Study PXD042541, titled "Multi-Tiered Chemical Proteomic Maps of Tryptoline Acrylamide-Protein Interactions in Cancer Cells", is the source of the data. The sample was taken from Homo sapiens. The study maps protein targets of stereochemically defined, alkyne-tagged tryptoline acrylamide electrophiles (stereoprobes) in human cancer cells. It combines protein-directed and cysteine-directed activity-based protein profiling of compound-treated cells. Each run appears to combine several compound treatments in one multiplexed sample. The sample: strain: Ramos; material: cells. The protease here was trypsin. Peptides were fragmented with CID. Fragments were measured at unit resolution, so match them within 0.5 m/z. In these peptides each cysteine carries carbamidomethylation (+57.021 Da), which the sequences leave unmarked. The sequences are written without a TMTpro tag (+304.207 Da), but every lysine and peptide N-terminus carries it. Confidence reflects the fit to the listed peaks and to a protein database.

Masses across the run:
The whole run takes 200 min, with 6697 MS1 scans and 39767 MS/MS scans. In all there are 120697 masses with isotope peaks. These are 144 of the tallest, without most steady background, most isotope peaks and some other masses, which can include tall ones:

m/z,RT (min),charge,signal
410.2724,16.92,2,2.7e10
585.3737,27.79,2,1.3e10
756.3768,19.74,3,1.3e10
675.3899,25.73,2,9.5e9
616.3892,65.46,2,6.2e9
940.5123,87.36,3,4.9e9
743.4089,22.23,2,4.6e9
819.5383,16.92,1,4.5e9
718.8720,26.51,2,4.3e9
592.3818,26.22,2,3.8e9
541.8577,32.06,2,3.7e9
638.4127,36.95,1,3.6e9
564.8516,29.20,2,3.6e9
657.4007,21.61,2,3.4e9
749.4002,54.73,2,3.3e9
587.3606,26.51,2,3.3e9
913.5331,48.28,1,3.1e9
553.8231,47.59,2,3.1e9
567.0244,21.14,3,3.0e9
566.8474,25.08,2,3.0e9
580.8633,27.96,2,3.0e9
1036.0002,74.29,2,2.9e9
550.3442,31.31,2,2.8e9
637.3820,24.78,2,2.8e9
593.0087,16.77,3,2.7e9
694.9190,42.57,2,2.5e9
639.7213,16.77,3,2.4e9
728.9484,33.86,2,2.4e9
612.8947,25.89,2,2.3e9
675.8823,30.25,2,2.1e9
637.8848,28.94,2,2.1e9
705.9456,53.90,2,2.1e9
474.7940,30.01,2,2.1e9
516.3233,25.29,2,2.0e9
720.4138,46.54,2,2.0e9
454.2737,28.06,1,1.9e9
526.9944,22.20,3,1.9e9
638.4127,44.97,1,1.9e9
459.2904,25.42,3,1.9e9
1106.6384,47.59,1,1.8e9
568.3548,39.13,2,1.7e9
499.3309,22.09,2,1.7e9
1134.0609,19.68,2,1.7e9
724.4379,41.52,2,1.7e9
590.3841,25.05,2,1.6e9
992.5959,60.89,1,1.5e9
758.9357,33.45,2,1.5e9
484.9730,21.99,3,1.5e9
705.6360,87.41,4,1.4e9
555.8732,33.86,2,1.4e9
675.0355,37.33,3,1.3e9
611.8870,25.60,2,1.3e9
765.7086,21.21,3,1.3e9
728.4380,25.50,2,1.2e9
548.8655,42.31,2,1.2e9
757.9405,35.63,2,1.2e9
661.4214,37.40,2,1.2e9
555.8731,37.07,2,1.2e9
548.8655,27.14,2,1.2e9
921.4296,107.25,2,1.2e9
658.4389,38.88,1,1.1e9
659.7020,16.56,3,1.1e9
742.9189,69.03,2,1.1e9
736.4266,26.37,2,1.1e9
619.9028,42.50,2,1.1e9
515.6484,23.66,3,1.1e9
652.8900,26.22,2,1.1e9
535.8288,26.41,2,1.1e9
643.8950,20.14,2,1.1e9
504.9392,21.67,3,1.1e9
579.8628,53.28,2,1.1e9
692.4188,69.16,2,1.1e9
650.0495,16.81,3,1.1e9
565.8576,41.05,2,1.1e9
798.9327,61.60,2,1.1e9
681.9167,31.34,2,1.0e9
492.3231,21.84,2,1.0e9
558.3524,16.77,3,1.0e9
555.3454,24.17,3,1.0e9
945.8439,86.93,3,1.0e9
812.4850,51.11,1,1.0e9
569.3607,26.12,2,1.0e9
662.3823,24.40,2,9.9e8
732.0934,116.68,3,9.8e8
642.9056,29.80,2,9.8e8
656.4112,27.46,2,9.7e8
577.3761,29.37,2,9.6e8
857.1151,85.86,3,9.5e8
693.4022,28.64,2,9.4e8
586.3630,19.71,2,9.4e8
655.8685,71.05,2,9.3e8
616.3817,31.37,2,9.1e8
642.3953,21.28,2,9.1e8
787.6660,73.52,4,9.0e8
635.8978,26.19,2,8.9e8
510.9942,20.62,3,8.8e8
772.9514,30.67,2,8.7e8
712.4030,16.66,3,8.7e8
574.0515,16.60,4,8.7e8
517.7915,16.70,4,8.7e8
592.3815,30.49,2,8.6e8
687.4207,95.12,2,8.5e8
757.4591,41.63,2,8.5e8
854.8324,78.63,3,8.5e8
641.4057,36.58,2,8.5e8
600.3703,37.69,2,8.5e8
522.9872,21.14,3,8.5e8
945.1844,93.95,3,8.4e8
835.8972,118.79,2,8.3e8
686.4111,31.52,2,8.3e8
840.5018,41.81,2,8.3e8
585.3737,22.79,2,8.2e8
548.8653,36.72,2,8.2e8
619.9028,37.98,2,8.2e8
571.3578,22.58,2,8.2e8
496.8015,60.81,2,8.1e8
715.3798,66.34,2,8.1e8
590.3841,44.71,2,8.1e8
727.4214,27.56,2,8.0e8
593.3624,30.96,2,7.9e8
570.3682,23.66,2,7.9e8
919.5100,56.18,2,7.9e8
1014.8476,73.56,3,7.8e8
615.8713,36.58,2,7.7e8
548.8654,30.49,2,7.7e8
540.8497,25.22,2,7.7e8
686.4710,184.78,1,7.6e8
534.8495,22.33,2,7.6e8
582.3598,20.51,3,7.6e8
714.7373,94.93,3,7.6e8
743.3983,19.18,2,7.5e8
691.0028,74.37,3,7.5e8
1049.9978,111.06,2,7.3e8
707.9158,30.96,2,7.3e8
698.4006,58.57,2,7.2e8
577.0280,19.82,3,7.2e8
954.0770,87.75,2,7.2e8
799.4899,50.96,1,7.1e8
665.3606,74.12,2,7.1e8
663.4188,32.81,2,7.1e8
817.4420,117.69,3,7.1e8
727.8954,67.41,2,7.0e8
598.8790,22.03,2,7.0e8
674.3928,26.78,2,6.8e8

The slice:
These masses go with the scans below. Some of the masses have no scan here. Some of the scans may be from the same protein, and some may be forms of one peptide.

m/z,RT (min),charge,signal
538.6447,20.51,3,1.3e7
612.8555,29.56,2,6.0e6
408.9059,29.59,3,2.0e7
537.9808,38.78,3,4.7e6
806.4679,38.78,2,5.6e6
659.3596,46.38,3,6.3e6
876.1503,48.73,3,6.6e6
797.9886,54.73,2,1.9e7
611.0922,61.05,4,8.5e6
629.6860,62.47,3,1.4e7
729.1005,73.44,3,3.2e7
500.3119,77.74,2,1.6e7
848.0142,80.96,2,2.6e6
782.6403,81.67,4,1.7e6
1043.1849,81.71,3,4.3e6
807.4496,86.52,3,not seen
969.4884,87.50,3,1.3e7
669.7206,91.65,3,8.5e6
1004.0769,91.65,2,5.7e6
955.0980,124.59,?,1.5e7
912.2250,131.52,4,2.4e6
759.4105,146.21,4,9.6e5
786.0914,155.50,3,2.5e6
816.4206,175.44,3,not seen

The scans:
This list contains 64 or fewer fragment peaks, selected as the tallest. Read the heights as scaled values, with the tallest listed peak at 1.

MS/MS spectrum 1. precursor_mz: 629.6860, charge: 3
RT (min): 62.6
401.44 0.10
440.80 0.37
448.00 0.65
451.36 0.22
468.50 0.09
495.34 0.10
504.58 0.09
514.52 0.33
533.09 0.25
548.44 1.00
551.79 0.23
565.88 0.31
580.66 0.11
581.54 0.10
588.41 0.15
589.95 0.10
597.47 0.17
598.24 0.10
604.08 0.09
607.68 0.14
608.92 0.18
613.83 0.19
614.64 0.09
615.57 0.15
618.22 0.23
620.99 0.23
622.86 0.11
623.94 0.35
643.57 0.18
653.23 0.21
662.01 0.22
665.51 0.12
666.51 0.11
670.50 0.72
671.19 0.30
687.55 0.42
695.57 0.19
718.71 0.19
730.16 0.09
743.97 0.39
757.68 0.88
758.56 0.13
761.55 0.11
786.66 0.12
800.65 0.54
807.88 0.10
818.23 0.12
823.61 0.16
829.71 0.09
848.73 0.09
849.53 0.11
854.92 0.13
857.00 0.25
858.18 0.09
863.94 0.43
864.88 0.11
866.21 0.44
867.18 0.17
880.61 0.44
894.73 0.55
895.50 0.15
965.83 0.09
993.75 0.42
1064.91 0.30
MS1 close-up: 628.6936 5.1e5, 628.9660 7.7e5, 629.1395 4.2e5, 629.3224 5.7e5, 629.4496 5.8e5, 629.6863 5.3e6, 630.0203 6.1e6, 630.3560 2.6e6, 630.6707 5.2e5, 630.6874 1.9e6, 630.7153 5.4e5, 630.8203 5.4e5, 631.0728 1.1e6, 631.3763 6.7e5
Sequences that fit:
1. QDFQGLHNELLLR (0.99)
From: Serine/threonine-protein kinase ATR (ATR, Q13535)
Fragment matches: y3 at 401.44, y4 at 514.52, y5 at 643.57, y6 at 757.68, y7 at 894.73, y7 2+ at 448.00, y8 2+ at 504.58, y9 2+ at 533.09, y11 2+ at 670.50, b2 at 548.44, b3 at 695.57, b4 at 823.61, b5 at 880.61, b6 at 993.75, b7 2+ at 565.88, b9 2+ at 687.55, b10 2+ at 743.97, b11 2+ at 800.65, precursor-H2O 3+ at 623.94, y6 iso1 at 758.56

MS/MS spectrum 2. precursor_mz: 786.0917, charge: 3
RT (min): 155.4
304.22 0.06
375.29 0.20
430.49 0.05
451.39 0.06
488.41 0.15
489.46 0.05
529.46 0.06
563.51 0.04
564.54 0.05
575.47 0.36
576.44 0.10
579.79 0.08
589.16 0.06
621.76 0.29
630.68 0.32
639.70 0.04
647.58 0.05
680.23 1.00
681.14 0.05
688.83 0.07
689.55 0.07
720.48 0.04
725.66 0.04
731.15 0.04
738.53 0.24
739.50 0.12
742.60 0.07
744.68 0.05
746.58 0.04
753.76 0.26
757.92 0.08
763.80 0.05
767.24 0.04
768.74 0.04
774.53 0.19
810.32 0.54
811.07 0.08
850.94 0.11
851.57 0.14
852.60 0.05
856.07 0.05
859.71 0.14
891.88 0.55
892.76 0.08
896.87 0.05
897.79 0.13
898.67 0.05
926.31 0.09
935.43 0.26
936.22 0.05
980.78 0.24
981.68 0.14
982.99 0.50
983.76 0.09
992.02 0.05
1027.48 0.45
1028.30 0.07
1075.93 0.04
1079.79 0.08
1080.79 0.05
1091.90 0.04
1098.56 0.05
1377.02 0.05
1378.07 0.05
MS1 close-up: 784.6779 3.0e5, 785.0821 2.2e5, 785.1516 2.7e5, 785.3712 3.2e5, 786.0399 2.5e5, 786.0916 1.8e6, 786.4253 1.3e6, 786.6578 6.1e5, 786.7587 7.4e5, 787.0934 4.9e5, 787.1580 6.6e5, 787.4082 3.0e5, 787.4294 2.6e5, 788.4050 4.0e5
Sequences that fit:
1. NVDLISETTVELYSLAER (0.99)
From: Protein kinase C theta type (PRKCQ, Q04759)
Fragment matches: y2 at 304.22, y3 at 375.29, y4 at 488.41, y5 at 575.47, y6 at 738.53, y7 at 851.57, y8 at 980.78, y9 at 1079.79, b4 at 746.58, b5 at 859.71, b9 2+ at 639.70, b10 at 1377.02, b11 2+ at 753.76, b12 2+ at 810.32, b13 2+ at 891.88, b14 2+ at 935.43, b16 2+ at 1027.48, b17 2+ at 1091.90, y6-H2O at 720.48, b9-H2O 2+ at 630.68, b10-H2O 2+ at 680.23, b11-H2O 2+ at 744.68, b14-H2O 2+ at 926.31, b15-H2O 2+ at 982.99, y4 iso1 at 489.46, y5 iso1 at 576.44, y6 iso1 at 739.50, y7 iso1 at 852.60, y8 iso1 at 981.68, y9 iso1 at 1080.79, b10 iso1 at 1378.07

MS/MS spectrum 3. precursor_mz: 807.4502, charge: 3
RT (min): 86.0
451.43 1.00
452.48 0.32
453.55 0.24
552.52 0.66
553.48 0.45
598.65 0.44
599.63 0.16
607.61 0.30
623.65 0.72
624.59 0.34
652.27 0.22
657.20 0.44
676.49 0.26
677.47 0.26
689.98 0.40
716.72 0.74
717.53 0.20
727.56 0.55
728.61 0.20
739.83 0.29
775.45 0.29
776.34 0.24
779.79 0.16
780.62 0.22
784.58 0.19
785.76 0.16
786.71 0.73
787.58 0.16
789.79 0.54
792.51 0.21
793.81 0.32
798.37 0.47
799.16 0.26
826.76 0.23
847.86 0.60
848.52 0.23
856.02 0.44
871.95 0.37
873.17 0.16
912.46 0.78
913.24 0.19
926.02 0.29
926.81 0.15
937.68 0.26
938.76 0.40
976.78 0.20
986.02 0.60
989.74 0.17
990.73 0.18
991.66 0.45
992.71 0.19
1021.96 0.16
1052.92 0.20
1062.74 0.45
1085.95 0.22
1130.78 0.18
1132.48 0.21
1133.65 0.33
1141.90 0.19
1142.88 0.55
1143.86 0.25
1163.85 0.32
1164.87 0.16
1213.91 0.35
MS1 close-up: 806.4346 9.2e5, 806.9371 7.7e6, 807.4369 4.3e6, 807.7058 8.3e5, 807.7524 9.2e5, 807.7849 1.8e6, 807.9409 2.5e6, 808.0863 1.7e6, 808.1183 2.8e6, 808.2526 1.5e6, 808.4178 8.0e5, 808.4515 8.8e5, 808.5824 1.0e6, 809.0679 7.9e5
Sequences that fit:
1. RLSEDLGVQEYVEFK (0.98)
From: GDP-Man:Man(3)GlcNAc(2)-PP-Dol alpha-1,2-mannosyltransferase (ALG11, Q2TAA5)
Fragment matches: y1 at 451.43, y2 at 598.65, y3 at 727.56, y4 at 826.76, y5 at 989.74, b9 2+ at 652.27, b10 2+ at 716.72, b11 2+ at 798.37, b12 2+ at 847.86, b13 2+ at 912.46, b14-H2O 2+ at 976.78, a6 at 990.73, y1 iso1 at 452.48, y2 iso1 at 599.63, y3 iso1 at 728.61

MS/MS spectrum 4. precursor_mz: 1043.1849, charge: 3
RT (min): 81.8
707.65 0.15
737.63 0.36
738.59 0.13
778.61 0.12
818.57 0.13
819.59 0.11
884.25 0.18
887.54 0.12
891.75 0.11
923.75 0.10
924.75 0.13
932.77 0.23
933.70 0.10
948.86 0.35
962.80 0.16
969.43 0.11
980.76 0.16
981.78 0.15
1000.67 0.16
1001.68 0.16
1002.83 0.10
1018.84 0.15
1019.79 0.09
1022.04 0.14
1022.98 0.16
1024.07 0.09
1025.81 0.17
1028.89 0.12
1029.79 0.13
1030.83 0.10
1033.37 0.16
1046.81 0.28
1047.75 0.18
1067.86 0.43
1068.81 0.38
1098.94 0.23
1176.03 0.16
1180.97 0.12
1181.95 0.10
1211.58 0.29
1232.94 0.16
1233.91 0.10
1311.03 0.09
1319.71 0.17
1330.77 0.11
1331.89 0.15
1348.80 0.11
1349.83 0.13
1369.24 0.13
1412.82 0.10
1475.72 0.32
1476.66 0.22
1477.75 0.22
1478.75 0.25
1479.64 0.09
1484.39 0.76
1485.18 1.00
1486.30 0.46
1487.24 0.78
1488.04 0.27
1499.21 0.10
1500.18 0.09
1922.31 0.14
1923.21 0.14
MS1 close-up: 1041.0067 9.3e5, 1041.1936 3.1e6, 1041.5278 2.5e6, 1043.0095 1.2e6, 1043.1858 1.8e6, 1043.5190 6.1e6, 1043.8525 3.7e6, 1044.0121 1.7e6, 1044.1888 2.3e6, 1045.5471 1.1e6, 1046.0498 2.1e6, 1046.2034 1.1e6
Sequences that fit:
1. SVSEALASFNGNREEADNPNTGIGAFR (0.90)
From: LIX1-like protein (LIX1L, Q8IVB5)
Fragment matches: y9 at 932.77, y10 at 1046.81, y12 at 1232.94, y22 2+ at 1176.03, b4 at 707.65, b5 at 778.61, b6 at 891.75, b7 at 962.80, b14 2+ at 884.25, b15 2+ at 948.86, b18 2+ at 1098.94, y8-NH3 at 818.57, y10-NH3 at 1029.79, b11-H2O at 1349.83, y9 iso1 at 933.70, y10-NH3 iso1 at 1030.83, y10 iso1 at 1047.75, y12 iso1 at 1233.91

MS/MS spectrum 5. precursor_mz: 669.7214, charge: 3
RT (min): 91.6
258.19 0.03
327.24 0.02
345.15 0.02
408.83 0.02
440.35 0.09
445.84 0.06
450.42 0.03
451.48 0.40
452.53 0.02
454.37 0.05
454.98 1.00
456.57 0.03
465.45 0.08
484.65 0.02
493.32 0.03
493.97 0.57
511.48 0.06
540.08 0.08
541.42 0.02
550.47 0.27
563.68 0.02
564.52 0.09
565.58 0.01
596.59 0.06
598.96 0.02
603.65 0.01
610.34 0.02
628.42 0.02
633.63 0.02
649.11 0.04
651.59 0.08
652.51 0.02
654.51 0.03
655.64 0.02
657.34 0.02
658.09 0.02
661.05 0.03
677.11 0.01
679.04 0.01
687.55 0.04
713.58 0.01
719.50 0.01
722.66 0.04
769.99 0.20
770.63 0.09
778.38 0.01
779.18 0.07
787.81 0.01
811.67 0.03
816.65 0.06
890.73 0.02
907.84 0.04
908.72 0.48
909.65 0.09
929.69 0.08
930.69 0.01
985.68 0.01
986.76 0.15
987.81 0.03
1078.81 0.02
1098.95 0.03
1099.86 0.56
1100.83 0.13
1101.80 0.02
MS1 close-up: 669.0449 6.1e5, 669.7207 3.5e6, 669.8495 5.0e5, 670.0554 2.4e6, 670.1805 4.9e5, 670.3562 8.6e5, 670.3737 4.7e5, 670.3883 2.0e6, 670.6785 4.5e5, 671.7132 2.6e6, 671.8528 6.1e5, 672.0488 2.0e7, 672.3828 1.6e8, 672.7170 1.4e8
Sequences that fit:
1. EGPVEIGLPCSIK (0.99)
From: Protein kinase C theta type (PRKCQ, Q04759)
Fragment matches: y1 at 451.48, y2 at 564.52, y3 at 651.59, y4 at 811.67, y5 at 908.72, y5 2+ at 454.98, y6 2+ at 511.48, y7 at 1078.81, y7 2+ at 540.08, y8 2+ at 596.59, y9 2+ at 661.05, b4 at 687.55, b5 at 816.65, b6 at 929.69, b6 2+ at 465.45, b7 at 986.76, b7 2+ at 493.97, b8 at 1099.86, b8 2+ at 550.47, b11 2+ at 722.66, y5-H2O at 890.73, b6-H2O 2+ at 456.57, b12-H2O 2+ at 769.99, y1 iso1 at 452.53, y2 iso1 at 565.58, y3 iso1 at 652.51, y5 iso1 at 909.65, b6 iso1 at 930.69, b7 iso1 at 987.81, b8 iso1 at 1100.83

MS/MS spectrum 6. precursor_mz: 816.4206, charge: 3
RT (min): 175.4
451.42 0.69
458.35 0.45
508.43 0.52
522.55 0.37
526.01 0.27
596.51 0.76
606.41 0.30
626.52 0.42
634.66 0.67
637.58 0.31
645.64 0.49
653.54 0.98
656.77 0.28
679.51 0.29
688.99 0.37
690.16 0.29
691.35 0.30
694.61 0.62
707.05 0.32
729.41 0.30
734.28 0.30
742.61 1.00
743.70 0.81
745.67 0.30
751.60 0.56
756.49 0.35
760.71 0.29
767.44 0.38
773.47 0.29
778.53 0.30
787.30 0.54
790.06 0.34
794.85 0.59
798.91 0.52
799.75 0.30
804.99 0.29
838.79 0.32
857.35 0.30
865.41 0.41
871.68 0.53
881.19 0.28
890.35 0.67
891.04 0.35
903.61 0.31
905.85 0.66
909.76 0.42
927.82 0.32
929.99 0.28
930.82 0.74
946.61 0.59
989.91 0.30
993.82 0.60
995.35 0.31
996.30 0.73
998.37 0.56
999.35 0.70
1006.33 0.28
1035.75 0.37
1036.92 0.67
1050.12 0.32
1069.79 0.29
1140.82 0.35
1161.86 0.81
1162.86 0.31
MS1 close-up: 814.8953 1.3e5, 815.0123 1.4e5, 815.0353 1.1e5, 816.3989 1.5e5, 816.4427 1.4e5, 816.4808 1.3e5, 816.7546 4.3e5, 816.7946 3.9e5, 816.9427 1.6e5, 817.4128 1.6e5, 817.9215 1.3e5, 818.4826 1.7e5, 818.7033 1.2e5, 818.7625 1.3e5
Sequences that fit: no reliable match

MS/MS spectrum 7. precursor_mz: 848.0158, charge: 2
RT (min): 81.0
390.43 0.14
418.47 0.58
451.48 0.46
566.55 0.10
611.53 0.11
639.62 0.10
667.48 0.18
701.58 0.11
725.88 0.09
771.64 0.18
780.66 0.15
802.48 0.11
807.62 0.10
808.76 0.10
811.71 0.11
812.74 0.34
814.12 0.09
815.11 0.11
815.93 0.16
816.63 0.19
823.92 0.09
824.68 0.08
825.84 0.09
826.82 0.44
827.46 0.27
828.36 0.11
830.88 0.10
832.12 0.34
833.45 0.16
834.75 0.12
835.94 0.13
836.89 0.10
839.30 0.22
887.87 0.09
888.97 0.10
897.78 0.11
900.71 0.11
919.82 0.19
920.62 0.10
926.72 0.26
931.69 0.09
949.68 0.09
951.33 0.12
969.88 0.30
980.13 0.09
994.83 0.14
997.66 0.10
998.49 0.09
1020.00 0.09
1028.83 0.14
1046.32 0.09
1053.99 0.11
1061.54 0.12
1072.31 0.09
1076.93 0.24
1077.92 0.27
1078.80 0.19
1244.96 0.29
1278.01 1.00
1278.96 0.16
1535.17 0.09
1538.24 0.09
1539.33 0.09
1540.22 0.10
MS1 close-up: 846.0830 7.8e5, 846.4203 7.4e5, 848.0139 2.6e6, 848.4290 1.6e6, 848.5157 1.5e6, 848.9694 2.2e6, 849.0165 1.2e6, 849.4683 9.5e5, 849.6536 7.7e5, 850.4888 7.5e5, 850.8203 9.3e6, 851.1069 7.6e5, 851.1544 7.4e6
Sequences that fit:
1. LPGETLITDK (0.99)
From: Myotubularin (MTM1, Q13496)
Fragment matches: y1 at 451.48, y2 at 566.55, y3 at 667.48, y4 at 780.66, y6 at 994.83, y9 at 1278.01, y9 2+ at 639.62, b1 at 418.47, b4 at 701.58, b7 at 1028.83, b9 at 1244.96, b6-H2O at 897.78, a1 at 390.43, precursor-H2O 2+ at 839.30, y9 iso1 at 1278.96

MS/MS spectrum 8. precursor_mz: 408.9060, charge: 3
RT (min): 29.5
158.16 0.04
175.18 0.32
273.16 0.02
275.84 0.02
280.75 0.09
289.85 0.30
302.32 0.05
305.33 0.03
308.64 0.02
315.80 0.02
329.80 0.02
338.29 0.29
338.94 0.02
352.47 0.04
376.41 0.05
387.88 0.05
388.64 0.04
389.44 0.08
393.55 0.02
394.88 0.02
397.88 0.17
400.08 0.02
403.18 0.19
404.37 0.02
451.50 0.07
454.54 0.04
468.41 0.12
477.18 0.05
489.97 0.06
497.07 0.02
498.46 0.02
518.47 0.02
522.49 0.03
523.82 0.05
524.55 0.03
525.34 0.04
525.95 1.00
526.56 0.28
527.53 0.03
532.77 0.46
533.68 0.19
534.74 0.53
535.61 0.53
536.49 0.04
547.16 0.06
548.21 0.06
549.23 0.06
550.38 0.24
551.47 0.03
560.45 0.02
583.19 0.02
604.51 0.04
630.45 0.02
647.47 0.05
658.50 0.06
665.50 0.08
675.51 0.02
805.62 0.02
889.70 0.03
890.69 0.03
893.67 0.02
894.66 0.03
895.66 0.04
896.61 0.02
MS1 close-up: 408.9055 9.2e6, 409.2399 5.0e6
Sequences that fit:
1. VRDFLDR (0.99)
From: RasGAP-activating-like protein 1 (RASAL1, O95294)
Fragment matches: y1 at 175.18, y2 at 289.85, y4 at 550.38, y5 at 665.50, b2 at 560.45, b2 2+ at 280.75, b3 at 675.51, b3 2+ at 338.29, b5 2+ at 468.41, b6 2+ at 525.95, a1 at 376.41, y4 iso1 at 551.47

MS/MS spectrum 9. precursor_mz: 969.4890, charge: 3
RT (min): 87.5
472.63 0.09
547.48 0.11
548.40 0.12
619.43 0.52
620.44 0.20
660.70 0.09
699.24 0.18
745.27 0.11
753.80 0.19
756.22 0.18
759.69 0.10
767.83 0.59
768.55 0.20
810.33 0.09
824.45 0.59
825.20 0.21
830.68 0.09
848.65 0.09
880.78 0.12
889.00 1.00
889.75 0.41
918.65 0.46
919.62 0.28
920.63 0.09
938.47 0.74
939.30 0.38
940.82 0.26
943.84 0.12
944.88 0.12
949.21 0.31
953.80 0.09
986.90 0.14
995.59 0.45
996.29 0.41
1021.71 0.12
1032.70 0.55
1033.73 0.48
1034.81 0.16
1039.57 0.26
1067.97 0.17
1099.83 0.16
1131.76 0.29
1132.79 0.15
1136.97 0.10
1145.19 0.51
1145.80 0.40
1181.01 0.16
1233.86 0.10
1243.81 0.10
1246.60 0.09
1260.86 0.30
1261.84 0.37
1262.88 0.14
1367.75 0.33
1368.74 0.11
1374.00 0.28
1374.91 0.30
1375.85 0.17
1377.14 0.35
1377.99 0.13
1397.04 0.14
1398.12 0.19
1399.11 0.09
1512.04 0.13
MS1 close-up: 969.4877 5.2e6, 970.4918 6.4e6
Sequences that fit:
1. IEISTIASNYHLEVNPSDAGNSDR (0.99)
From: Replication factor C subunit 3 (RFC3, P40938)
Fragment matches: y5 at 548.40, y6 at 619.43, y9 at 918.65, y10 at 1032.70, y11 at 1131.76, y12 at 1260.86, y13 at 1374.00, y14 2+ at 756.22, y22 2+ at 1181.01, b2 at 547.48, b3 at 660.70, b5 at 848.65, b9 at 1233.86, b10 at 1397.04, b11 2+ at 767.83, b12 2+ at 824.45, b6-H2O at 943.84, b5-H2O or y23 3+ at 830.68, y6 iso1 at 620.44, y9 iso1 at 919.62, y11 iso1 at 1132.79, y13 iso1 at 1374.91

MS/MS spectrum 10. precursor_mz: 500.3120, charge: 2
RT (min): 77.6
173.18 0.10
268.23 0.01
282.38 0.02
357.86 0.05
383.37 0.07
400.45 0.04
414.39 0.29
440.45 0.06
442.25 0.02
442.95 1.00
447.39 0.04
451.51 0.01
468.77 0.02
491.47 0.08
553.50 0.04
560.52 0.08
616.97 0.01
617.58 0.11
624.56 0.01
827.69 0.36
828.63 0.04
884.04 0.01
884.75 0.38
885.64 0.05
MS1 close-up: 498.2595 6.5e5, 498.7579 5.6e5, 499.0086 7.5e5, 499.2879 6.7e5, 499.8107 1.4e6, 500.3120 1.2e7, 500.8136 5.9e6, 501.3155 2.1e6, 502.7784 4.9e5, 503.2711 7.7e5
Sequences that fit:
1. AALGPLGP (0.99)
From: RasGAP-activating-like protein 1 (RASAL1, O95294)
Fragment matches: y2 at 173.18, y4 at 383.37, y5 at 440.45, y6 at 553.50, y7 at 624.56, b2 at 447.39, b3 at 560.52, b4 at 617.58, b6 at 827.69, b7 at 884.75, precursor-H2O 2+ at 491.47, b6 iso1 at 828.63, b7 iso1 at 885.64

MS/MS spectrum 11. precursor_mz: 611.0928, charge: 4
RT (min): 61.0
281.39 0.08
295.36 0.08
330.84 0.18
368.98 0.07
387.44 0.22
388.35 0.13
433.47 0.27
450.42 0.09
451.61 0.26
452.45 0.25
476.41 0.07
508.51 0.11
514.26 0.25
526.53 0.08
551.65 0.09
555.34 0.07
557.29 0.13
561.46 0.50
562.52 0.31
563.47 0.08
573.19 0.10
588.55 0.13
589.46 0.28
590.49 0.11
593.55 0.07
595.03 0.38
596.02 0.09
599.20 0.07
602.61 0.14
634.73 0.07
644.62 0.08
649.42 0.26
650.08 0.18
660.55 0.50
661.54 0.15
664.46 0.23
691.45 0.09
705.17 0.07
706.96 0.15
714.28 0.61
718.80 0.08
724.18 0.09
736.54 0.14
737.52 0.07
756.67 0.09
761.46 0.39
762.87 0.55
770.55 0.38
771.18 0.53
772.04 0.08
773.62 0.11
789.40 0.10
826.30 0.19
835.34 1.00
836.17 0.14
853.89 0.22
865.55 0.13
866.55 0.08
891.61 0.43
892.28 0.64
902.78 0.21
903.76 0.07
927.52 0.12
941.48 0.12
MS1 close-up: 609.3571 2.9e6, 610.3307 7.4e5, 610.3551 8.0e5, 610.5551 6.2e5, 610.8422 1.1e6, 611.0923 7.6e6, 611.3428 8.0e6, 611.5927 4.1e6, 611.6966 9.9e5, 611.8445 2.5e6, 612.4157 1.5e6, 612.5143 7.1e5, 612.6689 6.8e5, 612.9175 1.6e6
Sequences that fit:
1. QQVLELEKEFHYNR (0.99)
From: Homeobox protein Hox-B4 (HOXB4, P17483) (or a close relative)
Fragment matches: y4 at 589.46, y4 2+ at 295.36, y5 at 736.54, y5 2+ at 368.98, y6 at 865.55, y7 2+ at 649.42, y8 2+ at 714.28, y9 2+ at 770.55, y10 2+ at 835.34, y11 2+ at 891.61, y11 3+ at 595.03, y12 2+ at 941.48, b1 at 433.47, b2 at 561.46, b3 at 660.55, b4 at 773.62, b5 at 902.78, b7 2+ at 573.19, b8 2+ at 789.40, b9 2+ at 853.89, b10 2+ at 927.52, y8-H2O 2+ at 705.17, b4-NH3 or b13 3+ at 756.67, y4 iso1 at 590.49, b3 iso1 at 661.54, y5 iso1 at 737.52, y6 iso1 at 866.55, b5 iso1 at 903.76

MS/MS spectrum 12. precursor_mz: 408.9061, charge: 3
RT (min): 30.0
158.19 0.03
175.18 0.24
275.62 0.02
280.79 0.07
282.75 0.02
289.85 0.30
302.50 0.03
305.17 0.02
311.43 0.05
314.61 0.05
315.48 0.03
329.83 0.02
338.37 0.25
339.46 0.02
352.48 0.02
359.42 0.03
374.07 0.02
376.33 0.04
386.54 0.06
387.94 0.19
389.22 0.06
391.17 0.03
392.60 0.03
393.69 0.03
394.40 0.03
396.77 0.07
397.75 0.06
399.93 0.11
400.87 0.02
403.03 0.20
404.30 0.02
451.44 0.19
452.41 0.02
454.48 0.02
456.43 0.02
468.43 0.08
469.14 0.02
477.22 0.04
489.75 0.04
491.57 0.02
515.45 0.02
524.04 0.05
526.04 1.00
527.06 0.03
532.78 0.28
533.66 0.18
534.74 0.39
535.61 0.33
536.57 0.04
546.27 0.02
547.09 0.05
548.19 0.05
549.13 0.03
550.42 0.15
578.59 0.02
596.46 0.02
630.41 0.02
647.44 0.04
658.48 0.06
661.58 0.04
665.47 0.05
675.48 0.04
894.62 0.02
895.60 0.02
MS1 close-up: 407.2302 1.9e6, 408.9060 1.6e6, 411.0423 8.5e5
The same precursor as scan 8 and at about the same time. The peaks in common include that scan's b3, b3 2+, b5 2+, b6 2+, y1, y2, y4 and y5.
Sequences that fit:
1. VRDFLDR (0.99)
From: RasGAP-activating-like protein 1 (RASAL1, O95294)
Fragment matches: y1 at 175.18, y2 at 289.85, y4 at 550.42, y5 at 665.47, b3 at 675.48, b3 2+ at 338.37, b5 2+ at 468.43, b6 2+ at 526.04, y1-NH3 at 158.19, b3-NH3 at 658.48, a1 at 376.33

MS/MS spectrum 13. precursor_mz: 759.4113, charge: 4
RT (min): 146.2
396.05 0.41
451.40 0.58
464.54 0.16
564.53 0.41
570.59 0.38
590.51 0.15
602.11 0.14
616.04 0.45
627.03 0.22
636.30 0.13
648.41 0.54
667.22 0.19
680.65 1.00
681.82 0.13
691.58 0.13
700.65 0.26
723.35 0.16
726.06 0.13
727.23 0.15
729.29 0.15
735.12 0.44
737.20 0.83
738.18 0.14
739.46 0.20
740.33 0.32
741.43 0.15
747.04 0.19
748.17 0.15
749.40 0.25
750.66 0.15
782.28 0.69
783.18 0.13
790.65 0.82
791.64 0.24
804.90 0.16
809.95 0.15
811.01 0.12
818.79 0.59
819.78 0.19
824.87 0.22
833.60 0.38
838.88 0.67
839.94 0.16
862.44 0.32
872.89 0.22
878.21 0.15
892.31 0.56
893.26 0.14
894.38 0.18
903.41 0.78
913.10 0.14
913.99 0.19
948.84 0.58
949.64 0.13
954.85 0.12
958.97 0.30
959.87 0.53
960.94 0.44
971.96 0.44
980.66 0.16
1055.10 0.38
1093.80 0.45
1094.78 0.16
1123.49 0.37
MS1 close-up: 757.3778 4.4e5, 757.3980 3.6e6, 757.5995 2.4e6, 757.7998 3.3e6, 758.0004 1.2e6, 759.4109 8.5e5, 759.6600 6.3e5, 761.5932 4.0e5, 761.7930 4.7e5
Sequences that fit:
1. DAVQDFLHEIYFLPDHPELK (0.99)
From: Serine/threonine-protein kinase ATR (ATR, Q13535)
Fragment matches: y1 at 451.40, y2 at 564.53, y4 at 790.65, y4 2+ at 396.05, y5 2+ at 464.54, y7 2+ at 570.59, y8 2+ at 627.03, y10 2+ at 782.28, y11 2+ at 838.88, y12 2+ at 903.41, y13 2+ at 971.96, y13 3+ at 648.41, y15 3+ at 735.12, y19 3+ at 872.89, b3 at 590.51, b5 at 833.60, b6 at 980.66, b7 at 1093.80, b8 2+ at 616.04, b9 2+ at 680.65, b10 2+ at 737.20, b11 2+ at 818.79, b12 2+ at 892.31, b13 2+ at 948.84, b16 2+ at 1123.49, b19 3+ at 862.44, y4 iso1 at 791.64, b7 iso1 at 1094.78

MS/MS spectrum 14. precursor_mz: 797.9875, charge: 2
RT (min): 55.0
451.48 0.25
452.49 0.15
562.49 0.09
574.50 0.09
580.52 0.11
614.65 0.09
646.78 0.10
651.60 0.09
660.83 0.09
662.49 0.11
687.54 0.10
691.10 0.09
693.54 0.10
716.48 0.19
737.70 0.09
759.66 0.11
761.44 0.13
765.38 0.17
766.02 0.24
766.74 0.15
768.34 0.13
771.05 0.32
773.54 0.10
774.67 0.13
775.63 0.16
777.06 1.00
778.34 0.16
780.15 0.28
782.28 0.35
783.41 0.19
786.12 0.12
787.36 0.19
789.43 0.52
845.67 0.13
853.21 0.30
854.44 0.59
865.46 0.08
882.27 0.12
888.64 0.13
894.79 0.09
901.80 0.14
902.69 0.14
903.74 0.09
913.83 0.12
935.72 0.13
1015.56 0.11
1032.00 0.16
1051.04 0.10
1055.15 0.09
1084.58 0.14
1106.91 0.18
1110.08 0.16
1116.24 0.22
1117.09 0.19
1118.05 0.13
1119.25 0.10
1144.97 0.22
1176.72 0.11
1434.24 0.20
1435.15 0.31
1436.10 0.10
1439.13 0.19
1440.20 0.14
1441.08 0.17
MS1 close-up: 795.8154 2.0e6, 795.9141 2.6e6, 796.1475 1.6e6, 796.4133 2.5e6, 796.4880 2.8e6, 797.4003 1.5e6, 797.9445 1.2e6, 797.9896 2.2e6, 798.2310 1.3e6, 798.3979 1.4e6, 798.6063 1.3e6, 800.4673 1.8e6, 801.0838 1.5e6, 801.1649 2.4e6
Sequences that fit:
1. QQVLELEK (0.80)
2. NQLELELK (0.10)
From: Homeobox protein Hox-B4 (HOXB4, P17483) (or a close relative), if the peptide is right
Fragment matches (best match): y1 at 451.48, y2 at 580.52, y3 at 693.54, y5 at 935.72, b4 at 773.54, b5 at 902.69, b6 at 1015.56, precursor-H2O 2+ at 789.43, b5 iso1 at 903.74

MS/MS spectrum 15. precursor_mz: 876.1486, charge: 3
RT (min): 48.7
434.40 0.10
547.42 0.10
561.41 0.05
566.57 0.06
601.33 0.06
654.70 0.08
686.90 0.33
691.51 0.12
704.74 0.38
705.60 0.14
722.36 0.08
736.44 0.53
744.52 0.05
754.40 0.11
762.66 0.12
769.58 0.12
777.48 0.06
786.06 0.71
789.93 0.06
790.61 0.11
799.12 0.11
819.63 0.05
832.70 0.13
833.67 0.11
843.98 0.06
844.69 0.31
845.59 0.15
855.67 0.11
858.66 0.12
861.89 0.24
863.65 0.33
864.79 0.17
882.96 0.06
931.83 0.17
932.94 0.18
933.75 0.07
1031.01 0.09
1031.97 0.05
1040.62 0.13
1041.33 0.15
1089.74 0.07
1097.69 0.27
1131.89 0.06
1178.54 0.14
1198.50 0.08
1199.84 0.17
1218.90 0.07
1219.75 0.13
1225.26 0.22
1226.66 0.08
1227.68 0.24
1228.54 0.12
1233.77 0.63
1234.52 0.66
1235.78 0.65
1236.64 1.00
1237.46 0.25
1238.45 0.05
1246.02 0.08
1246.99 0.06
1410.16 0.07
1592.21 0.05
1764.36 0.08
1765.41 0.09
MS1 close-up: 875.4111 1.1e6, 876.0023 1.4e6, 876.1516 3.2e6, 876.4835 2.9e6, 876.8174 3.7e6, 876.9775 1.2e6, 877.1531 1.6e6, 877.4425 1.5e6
Sequences that fit:
1. ELGSATPEEYNTVVQKPR (0.99)
From: Serine/threonine-protein kinase ATR (ATR, Q13535)
Fragment matches: y3 at 704.74, y4 at 832.70, y5 at 931.83, y6 at 1031.01, y7 at 1131.89, y7 2+ at 566.57, y8 at 1246.02, y10 2+ at 769.58, y12 at 1764.36, y12 2+ at 882.96, y16 2+ at 1040.62, b1 at 434.40, b2 at 547.42, b5 at 762.66, b6 at 863.65, b8 at 1089.74, b9 at 1218.90, b12 2+ at 799.12, b16 2+ at 1178.54, b17 2+ at 1226.66, b5-H2O at 744.52, b12-H2O 2+ at 789.93, b4 or b10 2+ at 691.51, y3 iso1 at 705.60, b6 iso1 at 864.79, y6 iso1 at 1031.97, y8 iso1 at 1246.99, y12 iso1 at 1765.41

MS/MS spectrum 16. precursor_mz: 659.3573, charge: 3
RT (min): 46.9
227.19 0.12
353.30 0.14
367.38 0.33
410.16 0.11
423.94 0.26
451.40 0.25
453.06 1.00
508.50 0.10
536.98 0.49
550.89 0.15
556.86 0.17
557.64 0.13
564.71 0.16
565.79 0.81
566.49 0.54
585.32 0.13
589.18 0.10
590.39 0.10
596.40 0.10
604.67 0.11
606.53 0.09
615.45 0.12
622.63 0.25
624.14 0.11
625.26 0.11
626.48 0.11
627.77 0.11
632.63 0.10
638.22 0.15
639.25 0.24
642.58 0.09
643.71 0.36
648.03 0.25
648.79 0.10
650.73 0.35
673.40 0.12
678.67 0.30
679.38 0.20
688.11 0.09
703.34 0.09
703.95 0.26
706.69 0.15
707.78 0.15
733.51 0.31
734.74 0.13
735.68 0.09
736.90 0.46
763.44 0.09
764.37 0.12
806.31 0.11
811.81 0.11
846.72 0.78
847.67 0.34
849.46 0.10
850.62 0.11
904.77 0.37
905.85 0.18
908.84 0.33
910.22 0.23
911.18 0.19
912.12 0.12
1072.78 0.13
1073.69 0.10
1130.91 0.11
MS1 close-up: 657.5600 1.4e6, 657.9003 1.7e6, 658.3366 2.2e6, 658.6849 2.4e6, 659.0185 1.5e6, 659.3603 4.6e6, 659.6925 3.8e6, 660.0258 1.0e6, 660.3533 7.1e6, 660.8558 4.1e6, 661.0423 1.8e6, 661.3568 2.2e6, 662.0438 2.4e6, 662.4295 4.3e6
Sequences that fit:
1. MCHLPEPELNK (0.99)
From: Protein kinase C theta type (PRKCQ, Q04759)
Fragment matches: y1 at 451.40, y3 at 678.67, y5 at 904.77, y5 2+ at 453.06, y7 at 1130.91, y8 2+ at 622.63, b2 at 596.40, b3 at 733.51, b3 2+ at 367.38, b4 at 846.72, b4 2+ at 423.94, b6 at 1072.78, b6 2+ at 536.98, b9 2+ at 706.69, b10 2+ at 763.44, y2 or y7 2+ at 565.79, b4 iso1 at 847.67, y5 iso1 at 905.85, b6 iso1 at 1073.69

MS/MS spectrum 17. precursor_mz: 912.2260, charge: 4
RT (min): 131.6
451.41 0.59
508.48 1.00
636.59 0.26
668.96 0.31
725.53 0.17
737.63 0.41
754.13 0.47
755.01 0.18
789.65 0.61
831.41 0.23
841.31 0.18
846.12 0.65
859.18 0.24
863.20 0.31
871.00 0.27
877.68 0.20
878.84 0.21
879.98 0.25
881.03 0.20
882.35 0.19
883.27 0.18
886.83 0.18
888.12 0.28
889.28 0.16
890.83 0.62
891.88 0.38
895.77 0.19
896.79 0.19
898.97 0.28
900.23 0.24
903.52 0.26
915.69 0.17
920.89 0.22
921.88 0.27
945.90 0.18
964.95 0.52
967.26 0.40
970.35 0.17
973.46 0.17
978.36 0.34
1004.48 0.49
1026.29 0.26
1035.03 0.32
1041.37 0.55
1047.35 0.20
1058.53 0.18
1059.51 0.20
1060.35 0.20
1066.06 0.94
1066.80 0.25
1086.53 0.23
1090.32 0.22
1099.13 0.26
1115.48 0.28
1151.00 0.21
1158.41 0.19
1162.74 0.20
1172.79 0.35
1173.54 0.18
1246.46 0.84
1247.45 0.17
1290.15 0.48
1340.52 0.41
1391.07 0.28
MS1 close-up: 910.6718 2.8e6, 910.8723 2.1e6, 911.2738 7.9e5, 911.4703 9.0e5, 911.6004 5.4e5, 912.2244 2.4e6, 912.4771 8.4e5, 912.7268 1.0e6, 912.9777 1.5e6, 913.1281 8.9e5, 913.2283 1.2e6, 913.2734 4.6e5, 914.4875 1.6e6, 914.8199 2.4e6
Sequences that fit:
1. LLCGECLGELGAIDPGRLDFSTTETQGK (0.99)
From: Serine/threonine-protein kinase ATR (ATR, Q13535)
Fragment matches: y1 at 451.41, y2 at 508.48, y3 at 636.59, y4 at 737.63, y15 2+ at 978.36, y16 2+ at 1035.03, y18 2+ at 1099.13, y24 3+ at 967.26, b5 at 877.68, b14 2+ at 903.52, b17 2+ at 1058.53, b18 2+ at 1115.48, b19 2+ at 1172.79, b20 2+ at 1246.46, b21 2+ at 1290.15, b22 2+ at 1340.52, b23 2+ at 1391.07, y16-H2O 2+ at 1026.29, y18-H2O 2+ at 1090.32

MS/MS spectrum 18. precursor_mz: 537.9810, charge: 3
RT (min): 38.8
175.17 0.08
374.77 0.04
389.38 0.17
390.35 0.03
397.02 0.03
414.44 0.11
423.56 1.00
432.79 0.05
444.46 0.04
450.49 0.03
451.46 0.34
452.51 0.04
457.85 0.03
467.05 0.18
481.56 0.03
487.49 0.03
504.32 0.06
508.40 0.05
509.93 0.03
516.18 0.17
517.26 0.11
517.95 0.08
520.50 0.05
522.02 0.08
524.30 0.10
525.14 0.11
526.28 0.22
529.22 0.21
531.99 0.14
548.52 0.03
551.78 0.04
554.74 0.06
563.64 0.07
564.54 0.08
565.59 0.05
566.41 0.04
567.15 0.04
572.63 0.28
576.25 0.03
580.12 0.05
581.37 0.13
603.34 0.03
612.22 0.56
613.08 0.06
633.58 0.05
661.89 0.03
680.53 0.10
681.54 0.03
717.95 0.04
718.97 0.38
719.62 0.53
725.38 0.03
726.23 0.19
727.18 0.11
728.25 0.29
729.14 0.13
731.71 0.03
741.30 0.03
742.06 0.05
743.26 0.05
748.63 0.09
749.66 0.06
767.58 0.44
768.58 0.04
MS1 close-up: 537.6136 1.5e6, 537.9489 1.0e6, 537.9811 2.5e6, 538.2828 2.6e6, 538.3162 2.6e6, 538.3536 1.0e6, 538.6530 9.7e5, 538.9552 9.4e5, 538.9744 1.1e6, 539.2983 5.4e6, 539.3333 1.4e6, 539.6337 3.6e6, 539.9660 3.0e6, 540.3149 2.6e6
Sequences that fit:
1. M[Oxidation]VESPPSLK (0.99)
From: GDP-Man:Man(3)GlcNAc(2)-PP-Dol alpha-1,2-mannosyltransferase (ALG11, Q2TAA5)
Fragment matches: y1 at 451.46, y2 at 564.54, y4 at 748.63, y5 2+ at 423.56, y6 2+ at 467.05, b3 at 680.53, b4 at 767.58, b7 2+ at 525.14, y3-H2O at 633.58, y5-H2O 2+ at 414.44, b8-H2O 2+ or y8-NH3 2+ at 572.63, b3 iso1 at 681.54, y4 iso1 at 749.66, b4 iso1 at 768.58

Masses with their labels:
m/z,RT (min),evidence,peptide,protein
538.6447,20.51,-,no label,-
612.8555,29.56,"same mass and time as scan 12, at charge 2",VRDFLDR,RASAL1
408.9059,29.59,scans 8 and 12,VRDFLDR,RASAL1
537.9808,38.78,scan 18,M[Oxidation]VESPPSLK,ALG11
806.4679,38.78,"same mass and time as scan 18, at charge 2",M[Oxidation]VESPPSLK,ALG11
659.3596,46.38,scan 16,MCHLPEPELNK,PRKCQ
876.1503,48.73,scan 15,ELGSATPEEYNTVVQKPR,ATR
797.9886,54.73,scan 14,QQVLELEK (uncertain),"HOXB4 (or a close relative), if the peptide is right"
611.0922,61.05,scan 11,QQVLELEKEFHYNR,HOXB4 (or a close relative)
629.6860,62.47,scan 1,QDFQGLHNELLLR,ATR
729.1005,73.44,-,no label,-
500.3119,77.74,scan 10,AALGPLGP,RASAL1
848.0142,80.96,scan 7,LPGETLITDK,MTM1
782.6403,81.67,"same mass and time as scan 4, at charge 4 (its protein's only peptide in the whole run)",SVSEALASFNGNREEADNPNTGIGAFR,LIX1L (rests on one peptide)
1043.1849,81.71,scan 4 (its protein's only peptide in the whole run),SVSEALASFNGNREEADNPNTGIGAFR,LIX1L (rests on one peptide)
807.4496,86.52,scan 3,RLSEDLGVQEYVEFK,ALG11
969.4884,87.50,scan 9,IEISTIASNYHLEVNPSDAGNSDR,RFC3
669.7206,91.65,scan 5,EGPVEIGLPCSIK,PRKCQ
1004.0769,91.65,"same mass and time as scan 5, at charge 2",EGPVEIGLPCSIK,PRKCQ
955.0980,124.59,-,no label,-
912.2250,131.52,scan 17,LLCGECLGELGAIDPGRLDFSTTETQGK,ATR
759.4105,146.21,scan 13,DAVQDFLHEIYFLPDHPELK,ATR
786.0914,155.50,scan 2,NVDLISETTVELYSLAER,PRKCQ
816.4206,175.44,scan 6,no label,-

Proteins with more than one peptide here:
- Scans 1, 13, 15 and 17: 4 peptides of Serine/threonine-protein kinase ATR (ATR, Q13535). These scans cover residues 17-34, 1070-1082, 1243-1262 and 1352-1379 of its 2644 residues.
- Scans 2, 5 and 16: 3 peptides of Protein kinase C theta type (PRKCQ, Q04759). These scans cover residues 78-95, 313-325 and 356-366 of its 706 residues.
- Scans 3 and 18: 2 peptides of GDP-Man:Man(3)GlcNAc(2)-PP-Dol alpha-1,2-mannosyltransferase (ALG11, Q2TAA5). These scans cover residues 330-338 and 359-373 of its 492 residues.
- Scans 8, 10 and 12: 2 peptides of RasGAP-activating-like protein 1 (RASAL1, O95294). These scans cover residues 538-544 and 797-804 of its 804 residues.